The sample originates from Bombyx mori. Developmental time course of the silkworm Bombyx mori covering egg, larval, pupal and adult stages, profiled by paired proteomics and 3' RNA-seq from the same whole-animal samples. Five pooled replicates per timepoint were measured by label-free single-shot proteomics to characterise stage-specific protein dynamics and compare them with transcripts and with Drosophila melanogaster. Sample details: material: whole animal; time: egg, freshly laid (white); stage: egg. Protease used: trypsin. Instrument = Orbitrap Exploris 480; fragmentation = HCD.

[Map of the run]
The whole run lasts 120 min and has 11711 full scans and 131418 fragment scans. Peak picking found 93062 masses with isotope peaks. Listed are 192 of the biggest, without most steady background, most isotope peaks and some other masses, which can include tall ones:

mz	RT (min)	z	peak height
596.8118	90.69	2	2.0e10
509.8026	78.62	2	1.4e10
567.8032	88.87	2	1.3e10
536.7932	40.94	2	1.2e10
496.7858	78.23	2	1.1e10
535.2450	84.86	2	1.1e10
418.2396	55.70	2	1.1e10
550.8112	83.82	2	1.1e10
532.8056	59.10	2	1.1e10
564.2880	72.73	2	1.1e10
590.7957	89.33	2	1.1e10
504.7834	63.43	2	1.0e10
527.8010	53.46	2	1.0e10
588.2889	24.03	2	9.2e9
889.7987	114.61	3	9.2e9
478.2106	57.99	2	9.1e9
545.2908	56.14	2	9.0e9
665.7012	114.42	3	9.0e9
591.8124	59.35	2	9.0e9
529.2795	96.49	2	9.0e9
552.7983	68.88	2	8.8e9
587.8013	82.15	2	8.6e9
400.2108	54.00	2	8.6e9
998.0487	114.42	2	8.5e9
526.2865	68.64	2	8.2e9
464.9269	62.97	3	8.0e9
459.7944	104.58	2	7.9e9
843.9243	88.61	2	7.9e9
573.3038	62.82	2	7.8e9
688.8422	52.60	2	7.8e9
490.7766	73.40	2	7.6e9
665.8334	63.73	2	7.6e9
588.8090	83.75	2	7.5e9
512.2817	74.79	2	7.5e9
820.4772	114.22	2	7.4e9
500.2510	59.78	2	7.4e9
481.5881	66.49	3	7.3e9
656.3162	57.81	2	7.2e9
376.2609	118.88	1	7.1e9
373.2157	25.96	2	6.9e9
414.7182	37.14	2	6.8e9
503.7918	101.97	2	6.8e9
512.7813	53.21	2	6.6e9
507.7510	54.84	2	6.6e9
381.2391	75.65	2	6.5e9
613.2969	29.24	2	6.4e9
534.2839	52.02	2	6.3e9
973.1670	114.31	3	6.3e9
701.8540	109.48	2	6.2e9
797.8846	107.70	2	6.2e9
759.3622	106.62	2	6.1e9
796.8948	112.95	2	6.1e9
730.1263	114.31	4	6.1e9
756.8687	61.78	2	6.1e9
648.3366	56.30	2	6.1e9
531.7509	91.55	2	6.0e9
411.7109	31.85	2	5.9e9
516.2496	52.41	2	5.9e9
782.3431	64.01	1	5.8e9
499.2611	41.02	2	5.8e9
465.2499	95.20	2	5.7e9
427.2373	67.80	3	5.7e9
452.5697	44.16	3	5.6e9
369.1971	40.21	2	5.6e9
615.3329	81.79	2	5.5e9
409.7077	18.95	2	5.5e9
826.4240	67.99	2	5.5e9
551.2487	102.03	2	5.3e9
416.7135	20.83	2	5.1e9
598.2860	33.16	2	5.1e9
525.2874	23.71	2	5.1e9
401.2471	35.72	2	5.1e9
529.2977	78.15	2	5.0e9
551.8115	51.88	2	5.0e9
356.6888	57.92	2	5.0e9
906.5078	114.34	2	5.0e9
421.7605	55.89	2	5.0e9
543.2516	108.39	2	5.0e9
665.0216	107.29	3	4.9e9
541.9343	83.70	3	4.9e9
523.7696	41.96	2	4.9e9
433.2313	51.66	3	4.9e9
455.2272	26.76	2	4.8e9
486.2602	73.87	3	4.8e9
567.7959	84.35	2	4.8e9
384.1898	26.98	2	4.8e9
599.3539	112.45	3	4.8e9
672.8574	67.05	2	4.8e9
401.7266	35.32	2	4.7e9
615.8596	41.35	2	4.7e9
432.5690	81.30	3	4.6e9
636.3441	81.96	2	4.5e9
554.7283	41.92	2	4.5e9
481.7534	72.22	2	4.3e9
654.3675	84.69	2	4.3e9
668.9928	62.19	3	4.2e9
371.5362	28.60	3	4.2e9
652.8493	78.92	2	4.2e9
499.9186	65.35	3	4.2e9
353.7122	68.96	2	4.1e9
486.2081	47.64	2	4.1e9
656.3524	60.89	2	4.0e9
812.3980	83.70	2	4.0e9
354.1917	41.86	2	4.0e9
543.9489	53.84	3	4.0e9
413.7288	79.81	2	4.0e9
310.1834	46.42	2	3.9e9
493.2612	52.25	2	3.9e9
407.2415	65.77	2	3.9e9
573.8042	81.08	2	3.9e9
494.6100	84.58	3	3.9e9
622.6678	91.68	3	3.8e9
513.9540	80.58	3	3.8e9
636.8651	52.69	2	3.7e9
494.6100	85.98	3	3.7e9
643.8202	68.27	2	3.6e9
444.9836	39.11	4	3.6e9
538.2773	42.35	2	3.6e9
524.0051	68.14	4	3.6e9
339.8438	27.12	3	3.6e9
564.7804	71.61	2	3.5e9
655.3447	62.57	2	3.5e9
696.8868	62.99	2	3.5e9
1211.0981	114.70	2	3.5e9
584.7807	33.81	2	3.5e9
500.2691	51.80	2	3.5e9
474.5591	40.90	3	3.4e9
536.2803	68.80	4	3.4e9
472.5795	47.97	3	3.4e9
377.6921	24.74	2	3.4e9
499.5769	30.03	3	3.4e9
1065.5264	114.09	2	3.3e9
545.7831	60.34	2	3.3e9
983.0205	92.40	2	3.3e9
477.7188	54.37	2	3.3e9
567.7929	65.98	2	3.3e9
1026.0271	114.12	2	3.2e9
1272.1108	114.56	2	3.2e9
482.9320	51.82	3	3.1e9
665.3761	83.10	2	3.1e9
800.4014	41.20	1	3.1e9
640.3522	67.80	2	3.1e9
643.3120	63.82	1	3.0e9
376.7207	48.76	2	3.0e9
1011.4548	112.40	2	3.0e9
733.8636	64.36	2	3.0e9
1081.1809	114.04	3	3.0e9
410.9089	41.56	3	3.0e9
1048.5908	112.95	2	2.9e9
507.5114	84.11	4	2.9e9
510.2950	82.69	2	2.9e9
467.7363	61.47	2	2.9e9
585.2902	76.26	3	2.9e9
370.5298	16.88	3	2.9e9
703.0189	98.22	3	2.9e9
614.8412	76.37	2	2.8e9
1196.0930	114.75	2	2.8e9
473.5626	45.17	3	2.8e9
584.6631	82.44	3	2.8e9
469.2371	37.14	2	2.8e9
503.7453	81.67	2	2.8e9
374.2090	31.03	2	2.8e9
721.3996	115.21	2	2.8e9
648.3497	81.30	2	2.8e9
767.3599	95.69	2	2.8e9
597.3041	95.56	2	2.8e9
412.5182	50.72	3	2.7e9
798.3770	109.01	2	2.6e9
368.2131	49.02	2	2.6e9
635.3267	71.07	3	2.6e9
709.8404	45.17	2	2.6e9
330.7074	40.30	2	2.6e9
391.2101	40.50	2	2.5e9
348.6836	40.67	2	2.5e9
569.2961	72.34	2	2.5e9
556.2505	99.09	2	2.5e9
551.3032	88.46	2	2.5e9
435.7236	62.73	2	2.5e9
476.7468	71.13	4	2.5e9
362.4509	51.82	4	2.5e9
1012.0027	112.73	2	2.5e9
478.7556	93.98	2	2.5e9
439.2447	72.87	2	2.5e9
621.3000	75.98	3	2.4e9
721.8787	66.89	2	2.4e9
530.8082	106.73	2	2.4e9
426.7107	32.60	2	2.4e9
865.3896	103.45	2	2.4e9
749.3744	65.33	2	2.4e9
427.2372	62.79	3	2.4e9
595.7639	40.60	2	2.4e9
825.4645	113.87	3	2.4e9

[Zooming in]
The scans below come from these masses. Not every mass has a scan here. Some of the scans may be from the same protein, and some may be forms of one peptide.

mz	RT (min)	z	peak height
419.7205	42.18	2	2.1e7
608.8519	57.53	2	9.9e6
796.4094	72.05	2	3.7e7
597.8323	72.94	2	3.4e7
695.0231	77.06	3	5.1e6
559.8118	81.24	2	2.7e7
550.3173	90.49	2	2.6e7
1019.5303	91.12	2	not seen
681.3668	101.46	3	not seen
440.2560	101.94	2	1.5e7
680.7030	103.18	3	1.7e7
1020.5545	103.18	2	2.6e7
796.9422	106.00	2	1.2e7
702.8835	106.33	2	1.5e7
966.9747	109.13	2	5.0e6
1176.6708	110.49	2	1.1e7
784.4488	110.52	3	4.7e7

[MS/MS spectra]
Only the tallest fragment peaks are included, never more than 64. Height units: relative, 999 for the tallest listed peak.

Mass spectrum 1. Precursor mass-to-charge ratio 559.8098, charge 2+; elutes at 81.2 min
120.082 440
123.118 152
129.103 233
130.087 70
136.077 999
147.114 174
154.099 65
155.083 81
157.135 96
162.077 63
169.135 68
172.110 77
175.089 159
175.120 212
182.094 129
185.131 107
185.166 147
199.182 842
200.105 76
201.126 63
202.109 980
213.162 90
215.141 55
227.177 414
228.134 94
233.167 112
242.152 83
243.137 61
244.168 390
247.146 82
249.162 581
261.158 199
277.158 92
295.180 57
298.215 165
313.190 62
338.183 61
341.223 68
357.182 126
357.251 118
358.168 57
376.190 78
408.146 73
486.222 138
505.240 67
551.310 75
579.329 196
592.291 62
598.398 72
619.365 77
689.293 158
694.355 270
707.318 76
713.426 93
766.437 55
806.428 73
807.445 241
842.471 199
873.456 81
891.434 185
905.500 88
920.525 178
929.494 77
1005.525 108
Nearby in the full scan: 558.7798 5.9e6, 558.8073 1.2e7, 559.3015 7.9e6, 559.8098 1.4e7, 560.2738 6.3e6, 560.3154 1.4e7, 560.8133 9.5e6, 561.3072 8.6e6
Rank 1: LYEDLQLPK - 0.99
Source protein: Farnesyl pyrophosphate synthase (FPPS3_Bm, A5A7A6)
Peak labels:
y1-H2O 129.103
y1-NH3 130.087
immonium Y 136.077
y1 147.114
y2 244.168
a2 249.162
b2 277.158
int. DLQ 357.182
y3 357.251
int. YED 408.146
int. EDLQ 486.222
y5 598.398
y6 713.426
y7 842.471
y8 1005.525
Looks chimeric with: QALLDQIYR, charge 2, m/z 560.31; its peaks: y1 175.120, b2 200.105, b3 313.190, y2 338.183, y4 579.329, y5 694.355, y6 807.445, y7 920.525

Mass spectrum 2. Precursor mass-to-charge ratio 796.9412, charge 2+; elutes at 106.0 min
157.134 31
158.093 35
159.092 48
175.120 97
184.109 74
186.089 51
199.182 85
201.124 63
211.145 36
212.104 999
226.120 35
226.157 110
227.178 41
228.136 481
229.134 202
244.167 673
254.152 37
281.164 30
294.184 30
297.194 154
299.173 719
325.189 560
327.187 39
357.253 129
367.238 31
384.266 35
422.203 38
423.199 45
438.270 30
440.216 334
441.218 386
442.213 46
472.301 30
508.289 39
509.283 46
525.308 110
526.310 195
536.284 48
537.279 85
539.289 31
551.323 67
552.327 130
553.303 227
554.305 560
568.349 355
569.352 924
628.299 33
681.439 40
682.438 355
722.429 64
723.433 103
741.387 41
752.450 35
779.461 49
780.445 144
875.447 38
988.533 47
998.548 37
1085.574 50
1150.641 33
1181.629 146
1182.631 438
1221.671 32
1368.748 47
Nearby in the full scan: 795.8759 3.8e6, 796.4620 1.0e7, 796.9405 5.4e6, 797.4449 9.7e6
Rank 1: INALPSSTSPAIFFK - 0.90
Source protein: Farnesyl pyrophosphate synthase (FPPS3_Bm, A5A7A6)
Peak labels:
b2 228.136
b3-H2O 281.164
y2 294.184
b3 299.173
y6 722.429
y11 1181.629

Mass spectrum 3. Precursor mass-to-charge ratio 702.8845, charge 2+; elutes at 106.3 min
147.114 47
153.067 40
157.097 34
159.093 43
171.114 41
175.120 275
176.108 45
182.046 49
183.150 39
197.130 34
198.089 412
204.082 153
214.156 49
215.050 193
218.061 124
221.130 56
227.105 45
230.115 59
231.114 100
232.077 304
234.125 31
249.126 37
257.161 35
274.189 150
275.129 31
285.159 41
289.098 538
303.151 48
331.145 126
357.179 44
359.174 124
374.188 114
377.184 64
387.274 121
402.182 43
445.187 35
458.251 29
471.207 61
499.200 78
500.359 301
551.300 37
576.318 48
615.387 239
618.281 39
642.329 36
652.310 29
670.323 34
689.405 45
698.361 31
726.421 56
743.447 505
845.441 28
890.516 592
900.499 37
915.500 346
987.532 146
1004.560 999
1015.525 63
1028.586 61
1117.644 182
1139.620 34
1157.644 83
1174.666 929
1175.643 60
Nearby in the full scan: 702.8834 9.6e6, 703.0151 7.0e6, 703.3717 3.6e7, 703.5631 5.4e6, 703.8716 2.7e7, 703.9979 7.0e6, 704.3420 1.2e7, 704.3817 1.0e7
Rank 1: FTQLPELGSWVK - 0.90
Source protein: Farnesyl pyrophosphate synthase (FPPS3_Bm, A5A7A6)
Peak labels:
y1 147.114
immonium W 159.093
a2 221.130
b2-H2O 231.114
b2 249.126
b3-H2O 359.174
b3 377.184
y8++ 458.251
y5 576.318
y6 689.405
b6-H2O 698.361
y8 915.500
y9 1028.586
y10-NH3 1139.620
Looks chimeric with: AC[+57.0215]GLNFQDLIVR, charge 2, m/z 703.37; its peaks: y1 175.120, b2 232.077, y2 274.189, b3 289.098, y3 387.274, b4 402.182, y4 500.359, y5 615.387, y6 743.447, y7 890.516, y8 1004.560, y9 1117.644, y10 1174.666

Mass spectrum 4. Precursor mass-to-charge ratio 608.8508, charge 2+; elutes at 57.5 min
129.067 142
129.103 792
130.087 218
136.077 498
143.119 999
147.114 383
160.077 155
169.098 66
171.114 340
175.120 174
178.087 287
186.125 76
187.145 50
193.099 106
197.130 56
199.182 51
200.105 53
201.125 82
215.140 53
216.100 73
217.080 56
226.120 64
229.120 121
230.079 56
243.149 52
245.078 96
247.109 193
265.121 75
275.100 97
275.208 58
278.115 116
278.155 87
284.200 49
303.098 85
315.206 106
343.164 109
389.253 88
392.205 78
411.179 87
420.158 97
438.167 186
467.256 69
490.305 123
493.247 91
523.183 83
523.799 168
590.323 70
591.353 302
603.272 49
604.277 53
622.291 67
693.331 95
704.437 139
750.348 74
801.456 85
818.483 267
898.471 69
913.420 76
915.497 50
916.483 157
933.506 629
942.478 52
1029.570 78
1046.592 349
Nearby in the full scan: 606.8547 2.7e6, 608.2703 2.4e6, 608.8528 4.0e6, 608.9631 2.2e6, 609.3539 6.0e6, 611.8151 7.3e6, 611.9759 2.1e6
Rank 1: GIIDNLTTNKK - 0.99
Source protein: Farnesyl pyrophosphate synthase (FPPS3_Bm, A5A7A6)
Peak labels:
y1-H2O 129.103
y1-NH3 130.087
a2 143.119
y1 147.114
b2 171.114
int. LT-CO 187.145
int. LT-H2O 197.130
int. ID-CO 201.125
int. LT 215.140
int. TN 216.100
int. ID 229.120
int. DN 230.079
int. NK 243.149
y2 275.208
b3 284.200
int. IDN 343.164
y3 389.253
y8++ 467.256
y4 490.305
y9++ 523.799
y5 591.353
y6 704.437
y7-NH3 801.456
y7 818.483
y8-H2O 915.497
y8-NH3 916.483
y8 933.506
y9-NH3 1029.570
y9 1046.592

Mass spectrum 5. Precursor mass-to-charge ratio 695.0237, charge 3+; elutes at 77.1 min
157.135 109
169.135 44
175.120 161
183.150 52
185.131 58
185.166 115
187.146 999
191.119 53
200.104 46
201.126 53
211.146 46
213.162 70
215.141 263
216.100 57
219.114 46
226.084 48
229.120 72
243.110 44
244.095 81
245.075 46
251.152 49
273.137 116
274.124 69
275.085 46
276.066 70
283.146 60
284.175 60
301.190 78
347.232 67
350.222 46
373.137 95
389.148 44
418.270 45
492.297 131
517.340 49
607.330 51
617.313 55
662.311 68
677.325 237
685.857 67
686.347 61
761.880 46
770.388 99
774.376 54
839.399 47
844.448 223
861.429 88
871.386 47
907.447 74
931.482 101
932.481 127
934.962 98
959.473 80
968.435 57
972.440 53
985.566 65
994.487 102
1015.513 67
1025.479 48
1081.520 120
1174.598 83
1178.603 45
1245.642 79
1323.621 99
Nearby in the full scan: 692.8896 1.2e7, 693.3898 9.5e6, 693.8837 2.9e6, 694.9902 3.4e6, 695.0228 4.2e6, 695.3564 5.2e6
Rank 1: TLFAQNYASKDPDDVASIK - 0.99
Source protein: a variant or close relative of Farnesyl pyrophosphate synthase (FPPS3_Bm, A5A7A6)
Peak labels:
a2 187.146
y4-NH3++ 201.126
b2 215.141
y3 347.232
y4 418.270
y5 517.340
y14++ 761.880
y8 844.448
y16++ 861.429
y17++ 934.962
y9 959.473
y11 1174.598
y12 1245.642
Looks chimeric with: LC[+57.0215]DEQLSNQSHYDFGLR, charge 3, m/z 694.65; its peaks: y1 175.120, b2 274.124, y4 492.297, y6 770.388, y7 907.447, y8 994.487, y11 1323.621

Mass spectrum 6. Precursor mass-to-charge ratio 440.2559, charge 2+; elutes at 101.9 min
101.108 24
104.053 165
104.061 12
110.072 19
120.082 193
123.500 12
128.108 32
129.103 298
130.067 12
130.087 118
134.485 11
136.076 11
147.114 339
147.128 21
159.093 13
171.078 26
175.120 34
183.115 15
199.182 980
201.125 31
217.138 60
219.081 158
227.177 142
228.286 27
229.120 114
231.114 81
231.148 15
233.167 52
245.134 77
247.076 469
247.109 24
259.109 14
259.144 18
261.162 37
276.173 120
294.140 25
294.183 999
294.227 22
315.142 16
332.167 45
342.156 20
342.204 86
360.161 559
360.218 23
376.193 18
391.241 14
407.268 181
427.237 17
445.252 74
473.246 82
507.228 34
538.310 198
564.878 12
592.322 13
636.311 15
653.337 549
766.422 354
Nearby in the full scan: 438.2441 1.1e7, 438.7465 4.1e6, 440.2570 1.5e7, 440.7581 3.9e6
Rank 1: LLDMIFK - 0.99
Source protein: Farnesyl pyrophosphate synthase (FPPS3_Bm, A5A7A6)
Peak labels:
immonium K 101.108
immonium M 104.053
immonium F 120.082
y1-H2O 129.103
y1-NH3 130.087
y1 147.114
a2 199.182
int. LD-CO 201.125
int. MI-CO 217.138
int. DM-CO 219.081
b2 227.177
int. LD 229.120
int. IF-CO 233.167
int. MI 245.134
int. DM 247.076
int. IF 261.162
y2-H2O 276.173
y2 294.183
b3 342.204
int. LDM 360.161
y3 407.268
a4 445.252
b4 473.246
int. DMIF 507.228
y4 538.310
y5-NH3 636.311
y5 653.337
y6 766.422

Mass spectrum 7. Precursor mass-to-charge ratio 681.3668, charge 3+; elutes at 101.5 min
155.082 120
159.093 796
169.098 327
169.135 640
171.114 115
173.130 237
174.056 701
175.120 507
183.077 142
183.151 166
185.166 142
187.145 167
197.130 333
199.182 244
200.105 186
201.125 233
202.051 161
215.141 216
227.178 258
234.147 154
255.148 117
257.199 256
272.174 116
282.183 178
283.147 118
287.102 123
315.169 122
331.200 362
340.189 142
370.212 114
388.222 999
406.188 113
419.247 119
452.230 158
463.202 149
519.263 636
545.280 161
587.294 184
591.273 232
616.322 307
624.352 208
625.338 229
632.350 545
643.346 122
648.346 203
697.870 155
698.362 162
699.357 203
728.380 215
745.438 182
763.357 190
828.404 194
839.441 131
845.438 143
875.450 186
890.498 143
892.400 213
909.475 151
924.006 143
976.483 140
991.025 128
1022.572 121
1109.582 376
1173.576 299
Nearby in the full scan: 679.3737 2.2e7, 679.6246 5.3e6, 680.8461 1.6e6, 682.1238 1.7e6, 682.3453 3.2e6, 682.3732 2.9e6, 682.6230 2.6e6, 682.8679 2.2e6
Rank 1: ISNVQTIIPALEM[+15.9949]ANQQR - 0.99
Source protein: Heat shock protein 60 (101741707, A0A8R2AFV9)
Peak labels:
a2 173.130
y1 175.120
b2 201.125
b3 315.169
y4 545.280
y10++ 587.294
y5 616.322
b6-H2O 625.338
b6 643.346
y6-CH4SO 699.357
y6 763.357
y7-CH4SO 828.404
y7 892.400
y10-CH4SO 1109.582
y10 1173.576

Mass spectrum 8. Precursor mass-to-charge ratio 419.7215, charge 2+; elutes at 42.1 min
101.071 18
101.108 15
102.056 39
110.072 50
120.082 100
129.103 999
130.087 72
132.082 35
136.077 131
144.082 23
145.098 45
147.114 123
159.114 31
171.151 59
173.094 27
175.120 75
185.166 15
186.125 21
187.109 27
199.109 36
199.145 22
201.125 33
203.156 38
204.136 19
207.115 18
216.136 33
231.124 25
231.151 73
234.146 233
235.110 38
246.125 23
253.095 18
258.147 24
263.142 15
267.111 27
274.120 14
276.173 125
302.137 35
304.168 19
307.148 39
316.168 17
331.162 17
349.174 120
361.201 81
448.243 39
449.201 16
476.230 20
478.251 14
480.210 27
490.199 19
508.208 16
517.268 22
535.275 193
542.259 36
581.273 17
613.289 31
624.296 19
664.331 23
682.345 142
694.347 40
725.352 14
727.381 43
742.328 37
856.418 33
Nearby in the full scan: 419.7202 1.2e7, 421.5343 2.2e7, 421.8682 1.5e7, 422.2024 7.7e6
Rank 1: not identified

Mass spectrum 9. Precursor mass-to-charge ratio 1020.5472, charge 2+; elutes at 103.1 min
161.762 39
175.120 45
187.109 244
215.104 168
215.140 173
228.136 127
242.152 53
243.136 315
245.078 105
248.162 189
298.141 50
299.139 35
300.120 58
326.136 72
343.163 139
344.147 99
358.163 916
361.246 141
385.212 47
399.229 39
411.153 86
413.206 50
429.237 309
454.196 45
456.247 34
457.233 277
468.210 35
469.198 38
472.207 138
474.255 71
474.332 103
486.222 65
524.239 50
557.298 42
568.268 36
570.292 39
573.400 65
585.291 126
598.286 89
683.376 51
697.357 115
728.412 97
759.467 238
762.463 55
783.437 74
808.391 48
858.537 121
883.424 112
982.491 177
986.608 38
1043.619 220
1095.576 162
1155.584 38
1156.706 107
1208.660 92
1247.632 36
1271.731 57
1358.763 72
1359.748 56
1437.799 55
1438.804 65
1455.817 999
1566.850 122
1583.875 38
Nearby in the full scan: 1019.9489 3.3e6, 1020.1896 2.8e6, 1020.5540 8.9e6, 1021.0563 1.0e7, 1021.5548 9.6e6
Rank 1: IEDVQPSDLGQVGEVIITK - 0.90
Source protein: Heat shock protein 60 (101741707, A0A8R2AFV9)
Peak labels:
int. DV-CO 187.109
int. DV 215.104
a2 215.140
int. VQ 228.136
b2 243.136
int. ED 245.078
y2 248.162
int. PSD 300.120
int. EDV-H2O 326.136
int. DVQ 343.163
int. EDV 344.147
b3 358.163
y3 361.246
int. VGEV 385.212
int. GEVI 399.229
int. PSDL 413.206
a4 429.237
b4 457.233
int. EDVQ 472.207
y4 474.332
a5 557.298
b5-NH3 568.268
y5 573.400
b5 585.291
int. PSDLGQ 598.286
y14++ 728.412
y7 759.467
y15-H2O++ 783.437
y8 858.537
y10 1043.619
y11 1156.706
y12 1271.731
y13 1358.763
y14-H2O 1437.799
y14-H2O isotope 1438.804
y14 1455.817
y15-NH3 1566.850
y15 1583.875

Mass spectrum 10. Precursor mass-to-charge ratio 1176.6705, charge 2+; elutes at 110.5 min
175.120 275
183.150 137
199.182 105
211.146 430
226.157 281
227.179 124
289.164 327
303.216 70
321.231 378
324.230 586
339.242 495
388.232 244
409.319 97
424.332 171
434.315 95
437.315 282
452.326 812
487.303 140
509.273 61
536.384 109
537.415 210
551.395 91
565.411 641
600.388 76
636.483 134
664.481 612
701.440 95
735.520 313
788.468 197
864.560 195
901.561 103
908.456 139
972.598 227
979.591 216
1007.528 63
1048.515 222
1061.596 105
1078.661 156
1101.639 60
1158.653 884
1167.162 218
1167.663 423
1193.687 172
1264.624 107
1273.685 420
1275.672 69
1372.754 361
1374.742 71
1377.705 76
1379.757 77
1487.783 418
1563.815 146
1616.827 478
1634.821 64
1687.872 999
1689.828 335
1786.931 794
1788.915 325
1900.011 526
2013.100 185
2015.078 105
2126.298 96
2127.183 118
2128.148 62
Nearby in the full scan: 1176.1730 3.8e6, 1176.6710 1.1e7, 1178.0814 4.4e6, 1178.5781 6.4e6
Rank 1: KPLIIVAEDVDGEALSTLVVNR picked at isotope +1 - 0.99
Source protein: Heat shock protein 60 (101741707, A0A8R2AFV9)
Peak labels:
y1 175.120
int. PL-CO 183.150
int. LI-CO 199.182
int. PL 211.146
b2 226.157
int. LI 227.179
y2 289.164
b3-H2O 321.231
int. PLI 324.230
b3 339.242
y3 388.232
a4 424.332
b4-H2O 434.315
int. PLII 437.315
b4 452.326
y4 487.303
int. PLIIV 536.384
a5 537.415
b5 565.411
y5 600.388
a6 636.483
b6 664.481
y6 701.440
b7 735.520
y7 788.468
b8 864.560
y8 901.561
y9 972.598
b9 979.591
b10 1078.661
y10 1101.639
y11 1158.653
p-H2O++ 1167.162
p-NH3++ 1167.663
b11 1193.687
y12 1273.685
y13 1372.754
b13 1379.757
y14 1487.783
y15 1616.827
y16 1687.872
y17 1786.931
y18 1900.011
y19 2013.100

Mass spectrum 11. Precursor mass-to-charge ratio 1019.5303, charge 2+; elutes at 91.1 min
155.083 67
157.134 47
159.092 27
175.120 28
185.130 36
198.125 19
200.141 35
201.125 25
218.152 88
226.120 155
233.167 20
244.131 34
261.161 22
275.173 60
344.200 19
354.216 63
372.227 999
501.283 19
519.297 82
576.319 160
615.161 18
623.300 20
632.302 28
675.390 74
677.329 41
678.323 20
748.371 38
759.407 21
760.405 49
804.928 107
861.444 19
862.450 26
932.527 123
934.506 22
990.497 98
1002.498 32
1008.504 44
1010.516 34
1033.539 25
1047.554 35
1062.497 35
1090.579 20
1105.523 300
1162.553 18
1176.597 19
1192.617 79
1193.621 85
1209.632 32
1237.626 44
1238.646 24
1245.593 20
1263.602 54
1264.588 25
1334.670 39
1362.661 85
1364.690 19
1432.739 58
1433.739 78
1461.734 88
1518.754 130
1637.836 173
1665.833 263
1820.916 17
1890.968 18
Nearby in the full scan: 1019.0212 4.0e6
Rank 1: no confident match

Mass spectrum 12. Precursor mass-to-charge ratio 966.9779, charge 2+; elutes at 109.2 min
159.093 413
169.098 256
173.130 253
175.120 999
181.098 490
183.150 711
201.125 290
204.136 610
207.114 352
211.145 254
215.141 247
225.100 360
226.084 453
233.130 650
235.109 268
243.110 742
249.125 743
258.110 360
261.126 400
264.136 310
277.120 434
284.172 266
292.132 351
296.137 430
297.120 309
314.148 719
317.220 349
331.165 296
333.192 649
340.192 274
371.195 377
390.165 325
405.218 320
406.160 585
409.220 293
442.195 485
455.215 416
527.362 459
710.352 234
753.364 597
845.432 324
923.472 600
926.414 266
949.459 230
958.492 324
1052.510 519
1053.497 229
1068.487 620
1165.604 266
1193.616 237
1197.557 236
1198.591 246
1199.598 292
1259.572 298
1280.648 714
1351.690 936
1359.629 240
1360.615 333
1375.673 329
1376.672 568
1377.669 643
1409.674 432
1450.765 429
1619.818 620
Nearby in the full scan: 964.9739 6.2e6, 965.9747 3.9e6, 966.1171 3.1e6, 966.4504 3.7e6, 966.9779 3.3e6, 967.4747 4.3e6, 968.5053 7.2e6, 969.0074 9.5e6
Rank 1: QNAPIEDIEGIC[+57.0215]FEIGK - 0.99
Source protein: Farnesyl pyrophosphate synthase (FPPS3_Bm, A5A7A6)
Peak labels:
y2 204.136
b2-H2O 225.100
b2-NH3 226.084
b2 243.110
b3-H2O 296.137
b3-NH3 297.120
b3 314.148
y3 317.220
int. PIED 455.215
y6 753.364
y8 923.472
y9 1052.510
y10 1165.604
y12 1409.674
y14 1619.818
Looks chimeric with: QELLVASNDLLYVTAER, charge 2, m/z 967.52; its peaks: y1 175.120, b2 258.110, b3 371.195, y10 1193.616, y12 1351.690, y13 1450.765

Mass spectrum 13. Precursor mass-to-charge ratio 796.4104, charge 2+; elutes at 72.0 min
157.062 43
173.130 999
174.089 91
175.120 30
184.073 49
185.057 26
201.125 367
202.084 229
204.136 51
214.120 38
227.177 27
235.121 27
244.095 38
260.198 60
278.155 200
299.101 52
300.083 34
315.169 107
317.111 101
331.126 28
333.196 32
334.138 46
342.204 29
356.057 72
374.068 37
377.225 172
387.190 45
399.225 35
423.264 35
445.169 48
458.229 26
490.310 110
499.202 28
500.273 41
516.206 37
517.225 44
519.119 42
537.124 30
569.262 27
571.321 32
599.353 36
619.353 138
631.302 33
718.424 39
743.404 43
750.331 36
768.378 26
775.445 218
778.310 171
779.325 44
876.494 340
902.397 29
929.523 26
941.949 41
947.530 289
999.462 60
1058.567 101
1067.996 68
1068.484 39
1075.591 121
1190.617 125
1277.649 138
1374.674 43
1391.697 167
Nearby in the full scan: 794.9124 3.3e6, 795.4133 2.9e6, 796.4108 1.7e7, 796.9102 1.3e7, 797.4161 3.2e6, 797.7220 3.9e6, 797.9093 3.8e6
Rank 1: TVNSDQATGVEIVMK - 0.99
Source protein: Heat shock protein 60 (101741707, A0A8R2AFV9)
Peak labels:
a2 173.130
int. NS-CO 174.089
int. NS-H2O 184.073
b2 201.125
int. NS 202.084
int. VN 214.120
int. DQ 244.095
y2 278.155
int. NSD-H2O 299.101
b3 315.169
int. NSD 317.111
int. SDQ 331.126
int. VEI 342.204
y3 377.225
int. TGVE 387.190
int. GVEI 399.225
int. NSDQ 445.169
y4 490.310
b5 517.225
y5 619.353
y6 718.424
y7 775.445
y8 876.494
y9-H2O 929.523
y9 947.530
y10-NH3 1058.567
y10 1075.591
y11 1190.617
y12 1277.649
y13-NH3 1374.674
y13 1391.697

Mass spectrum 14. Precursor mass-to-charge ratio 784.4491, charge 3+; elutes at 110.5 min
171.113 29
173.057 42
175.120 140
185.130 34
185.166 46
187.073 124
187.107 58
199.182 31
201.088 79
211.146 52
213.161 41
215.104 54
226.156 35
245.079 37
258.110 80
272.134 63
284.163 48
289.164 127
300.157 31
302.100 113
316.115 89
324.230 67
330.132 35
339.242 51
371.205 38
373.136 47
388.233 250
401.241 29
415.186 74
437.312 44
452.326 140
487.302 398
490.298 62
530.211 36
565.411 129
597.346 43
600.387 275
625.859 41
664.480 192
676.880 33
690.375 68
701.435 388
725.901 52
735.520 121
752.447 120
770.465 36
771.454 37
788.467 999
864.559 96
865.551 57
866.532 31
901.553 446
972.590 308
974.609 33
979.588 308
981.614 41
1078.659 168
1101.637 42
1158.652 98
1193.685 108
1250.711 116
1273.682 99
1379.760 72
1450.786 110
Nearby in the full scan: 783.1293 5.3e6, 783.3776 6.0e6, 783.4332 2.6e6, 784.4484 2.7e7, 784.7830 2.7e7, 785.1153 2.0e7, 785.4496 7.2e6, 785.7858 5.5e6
Rank 1: KPLIIVAEDVDGEALSTLVVNR - 0.99
Source protein: Heat shock protein 60 (101741707, A0A8R2AFV9)
Peak labels:
int. VA 171.113
int. DG 173.057
y1 175.120
int. AL 185.130
int. IV-CO 185.166
int. GE 187.073
int. DV-CO 187.107
int. AE 201.088
int. PL 211.146
int. IV 213.161
int. DV 215.104
b2 226.156
int. ED 245.079
int. GEA 258.110
y2-NH3 272.134
y2 289.164
int. VAE 300.157
int. DGE 302.100
int. AED 316.115
b6-NH3++ 324.230
int. DVD 330.132
b3 339.242
y3-NH3 371.205
int. DGEA 373.136
y3 388.233
int. STLV 401.241
int. VAED 415.186
int. PLII 437.312
b4 452.326
y4 487.302
b9++ 490.298
b5 565.411
b11++ 597.346
y5 600.387
b12++ 625.859
b6 664.480
b13++ 690.375
y6 701.435
b14++ 725.901
b7 735.520
y7 788.467
b8 864.559
y8 901.553
y9 972.590
b9 979.588
b10 1078.659
y10 1101.637
y11 1158.652
b11 1193.685
b12 1250.711
y12 1273.682
b13 1379.760
b14 1450.786

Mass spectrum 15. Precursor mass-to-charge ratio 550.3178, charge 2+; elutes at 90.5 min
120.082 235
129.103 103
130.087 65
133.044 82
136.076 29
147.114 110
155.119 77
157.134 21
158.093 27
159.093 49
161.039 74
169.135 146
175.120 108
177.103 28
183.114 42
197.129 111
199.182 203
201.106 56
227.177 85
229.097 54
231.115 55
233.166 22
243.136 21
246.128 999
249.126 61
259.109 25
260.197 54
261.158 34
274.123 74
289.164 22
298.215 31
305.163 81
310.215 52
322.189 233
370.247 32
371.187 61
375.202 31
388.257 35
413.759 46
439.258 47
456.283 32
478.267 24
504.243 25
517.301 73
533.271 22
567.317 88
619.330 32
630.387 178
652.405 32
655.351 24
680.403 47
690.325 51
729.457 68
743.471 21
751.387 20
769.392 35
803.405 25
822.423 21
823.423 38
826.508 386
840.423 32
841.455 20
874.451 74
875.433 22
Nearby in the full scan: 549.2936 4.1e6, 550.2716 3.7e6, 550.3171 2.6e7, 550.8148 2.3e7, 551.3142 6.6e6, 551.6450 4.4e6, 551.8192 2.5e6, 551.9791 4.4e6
Rank 1: C[+57.0215]IPVLEQLK - 0.99
Source protein: Heat shock protein 60 (101741707, A0A8R2AFV9)
Peak labels:
y1-H2O 129.103
y1-NH3 130.087
a1 133.044
y1 147.114
int. PV-CO 169.135
int. PV 197.129
int. LE 243.136
a2 246.128
y2 260.197
b2 274.123
int. IPV 310.215
y3-H2O 370.247
y3 388.257
y7++ 413.759
int. PVLE 439.258
y4 517.301
int. PVLEQ 567.317
y5 630.387
int. PVLEQL 680.403
y6 729.457
b7-H2O 822.423
y7 826.508
b7 840.423
Looks chimeric with: LIALWENNK, charge 2, m/z 550.81; its peaks: b2 227.177, y2 261.158, b3 298.215, y3 375.202, y4 504.243, y5 690.325, y6 803.405, y7 874.451

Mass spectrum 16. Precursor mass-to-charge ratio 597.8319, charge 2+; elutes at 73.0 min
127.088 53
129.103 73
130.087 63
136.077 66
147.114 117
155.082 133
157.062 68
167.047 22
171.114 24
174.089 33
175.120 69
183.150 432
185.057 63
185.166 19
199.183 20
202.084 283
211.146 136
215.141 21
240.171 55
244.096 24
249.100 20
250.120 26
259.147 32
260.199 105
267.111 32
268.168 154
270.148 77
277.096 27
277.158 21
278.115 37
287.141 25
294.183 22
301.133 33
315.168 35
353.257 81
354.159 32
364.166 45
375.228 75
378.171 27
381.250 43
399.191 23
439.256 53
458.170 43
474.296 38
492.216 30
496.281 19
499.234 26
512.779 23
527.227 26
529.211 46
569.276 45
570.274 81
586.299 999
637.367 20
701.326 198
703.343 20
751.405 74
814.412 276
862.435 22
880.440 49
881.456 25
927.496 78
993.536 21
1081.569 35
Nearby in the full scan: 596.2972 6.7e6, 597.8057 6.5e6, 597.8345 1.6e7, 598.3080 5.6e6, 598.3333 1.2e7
Rank 1: LGPLLDPANER - 0.75
Peak labels:
int. GP-CO 127.088
int. GP 155.082
b2 171.114
y1 175.120
int. PL-CO 183.150
int. PL 211.146
a3 240.171
int. NE 244.096
b3 268.168
a4 353.257
b4 381.250
int. PLLD 439.256
y9++ 512.779
y5-NH3 569.276
y5 586.299
y6 701.326
y7 814.412
y8 927.496
y10 1081.569

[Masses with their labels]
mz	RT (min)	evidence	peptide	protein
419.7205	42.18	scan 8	unassigned	-
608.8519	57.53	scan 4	GIIDNLTTNKK	Farnesyl pyrophosphate synthase (A5A7A6)
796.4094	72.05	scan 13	TVNSDQATGVEIVMK	Heat shock protein 60 (A0A8R2AFV9)
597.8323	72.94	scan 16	LGPLLDPANER (uncertain)	-
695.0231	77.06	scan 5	TLFAQNYASKDPDDVASIK	a variant or close relative of Farnesyl pyrophosphate synthase (A5A7A6)
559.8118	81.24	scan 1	LYEDLQLPK	Farnesyl pyrophosphate synthase (A5A7A6)
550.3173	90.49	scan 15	C[+57.0215]IPVLEQLK	Heat shock protein 60 (A0A8R2AFV9)
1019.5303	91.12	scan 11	unassigned	-
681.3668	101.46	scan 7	ISNVQTIIPALEM[+15.9949]ANQQR	Heat shock protein 60 (A0A8R2AFV9)
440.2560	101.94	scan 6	LLDMIFK	Farnesyl pyrophosphate synthase (A5A7A6)
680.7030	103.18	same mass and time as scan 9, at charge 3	IEDVQPSDLGQVGEVIITK	Heat shock protein 60 (A0A8R2AFV9)
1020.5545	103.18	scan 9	IEDVQPSDLGQVGEVIITK	Heat shock protein 60 (A0A8R2AFV9)
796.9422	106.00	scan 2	INALPSSTSPAIFFK	Farnesyl pyrophosphate synthase (A5A7A6)
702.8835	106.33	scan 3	FTQLPELGSWVK	Farnesyl pyrophosphate synthase (A5A7A6)
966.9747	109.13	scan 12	QNAPIEDIEGIC[+57.0215]FEIGK	Farnesyl pyrophosphate synthase (A5A7A6)
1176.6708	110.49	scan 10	KPLIIVAEDVDGEALSTLVVNR picked at isotope +1	Heat shock protein 60 (A0A8R2AFV9)
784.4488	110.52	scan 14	KPLIIVAEDVDGEALSTLVVNR	Heat shock protein 60 (A0A8R2AFV9)

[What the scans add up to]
- Scans 1, 2, 3, 4, 5, 6 and 12: 7 peptides of Farnesyl pyrophosphate synthase (FPPS3_Bm, A5A7A6) or of its close relatives.
- Scans 7, 9, 10, 13, 14 and 15: 5 peptides of Heat shock protein 60 (101741707, A0A8R2AFV9). These scans cover residues 249-288, 332-350 and 445-468 of its 572 residues.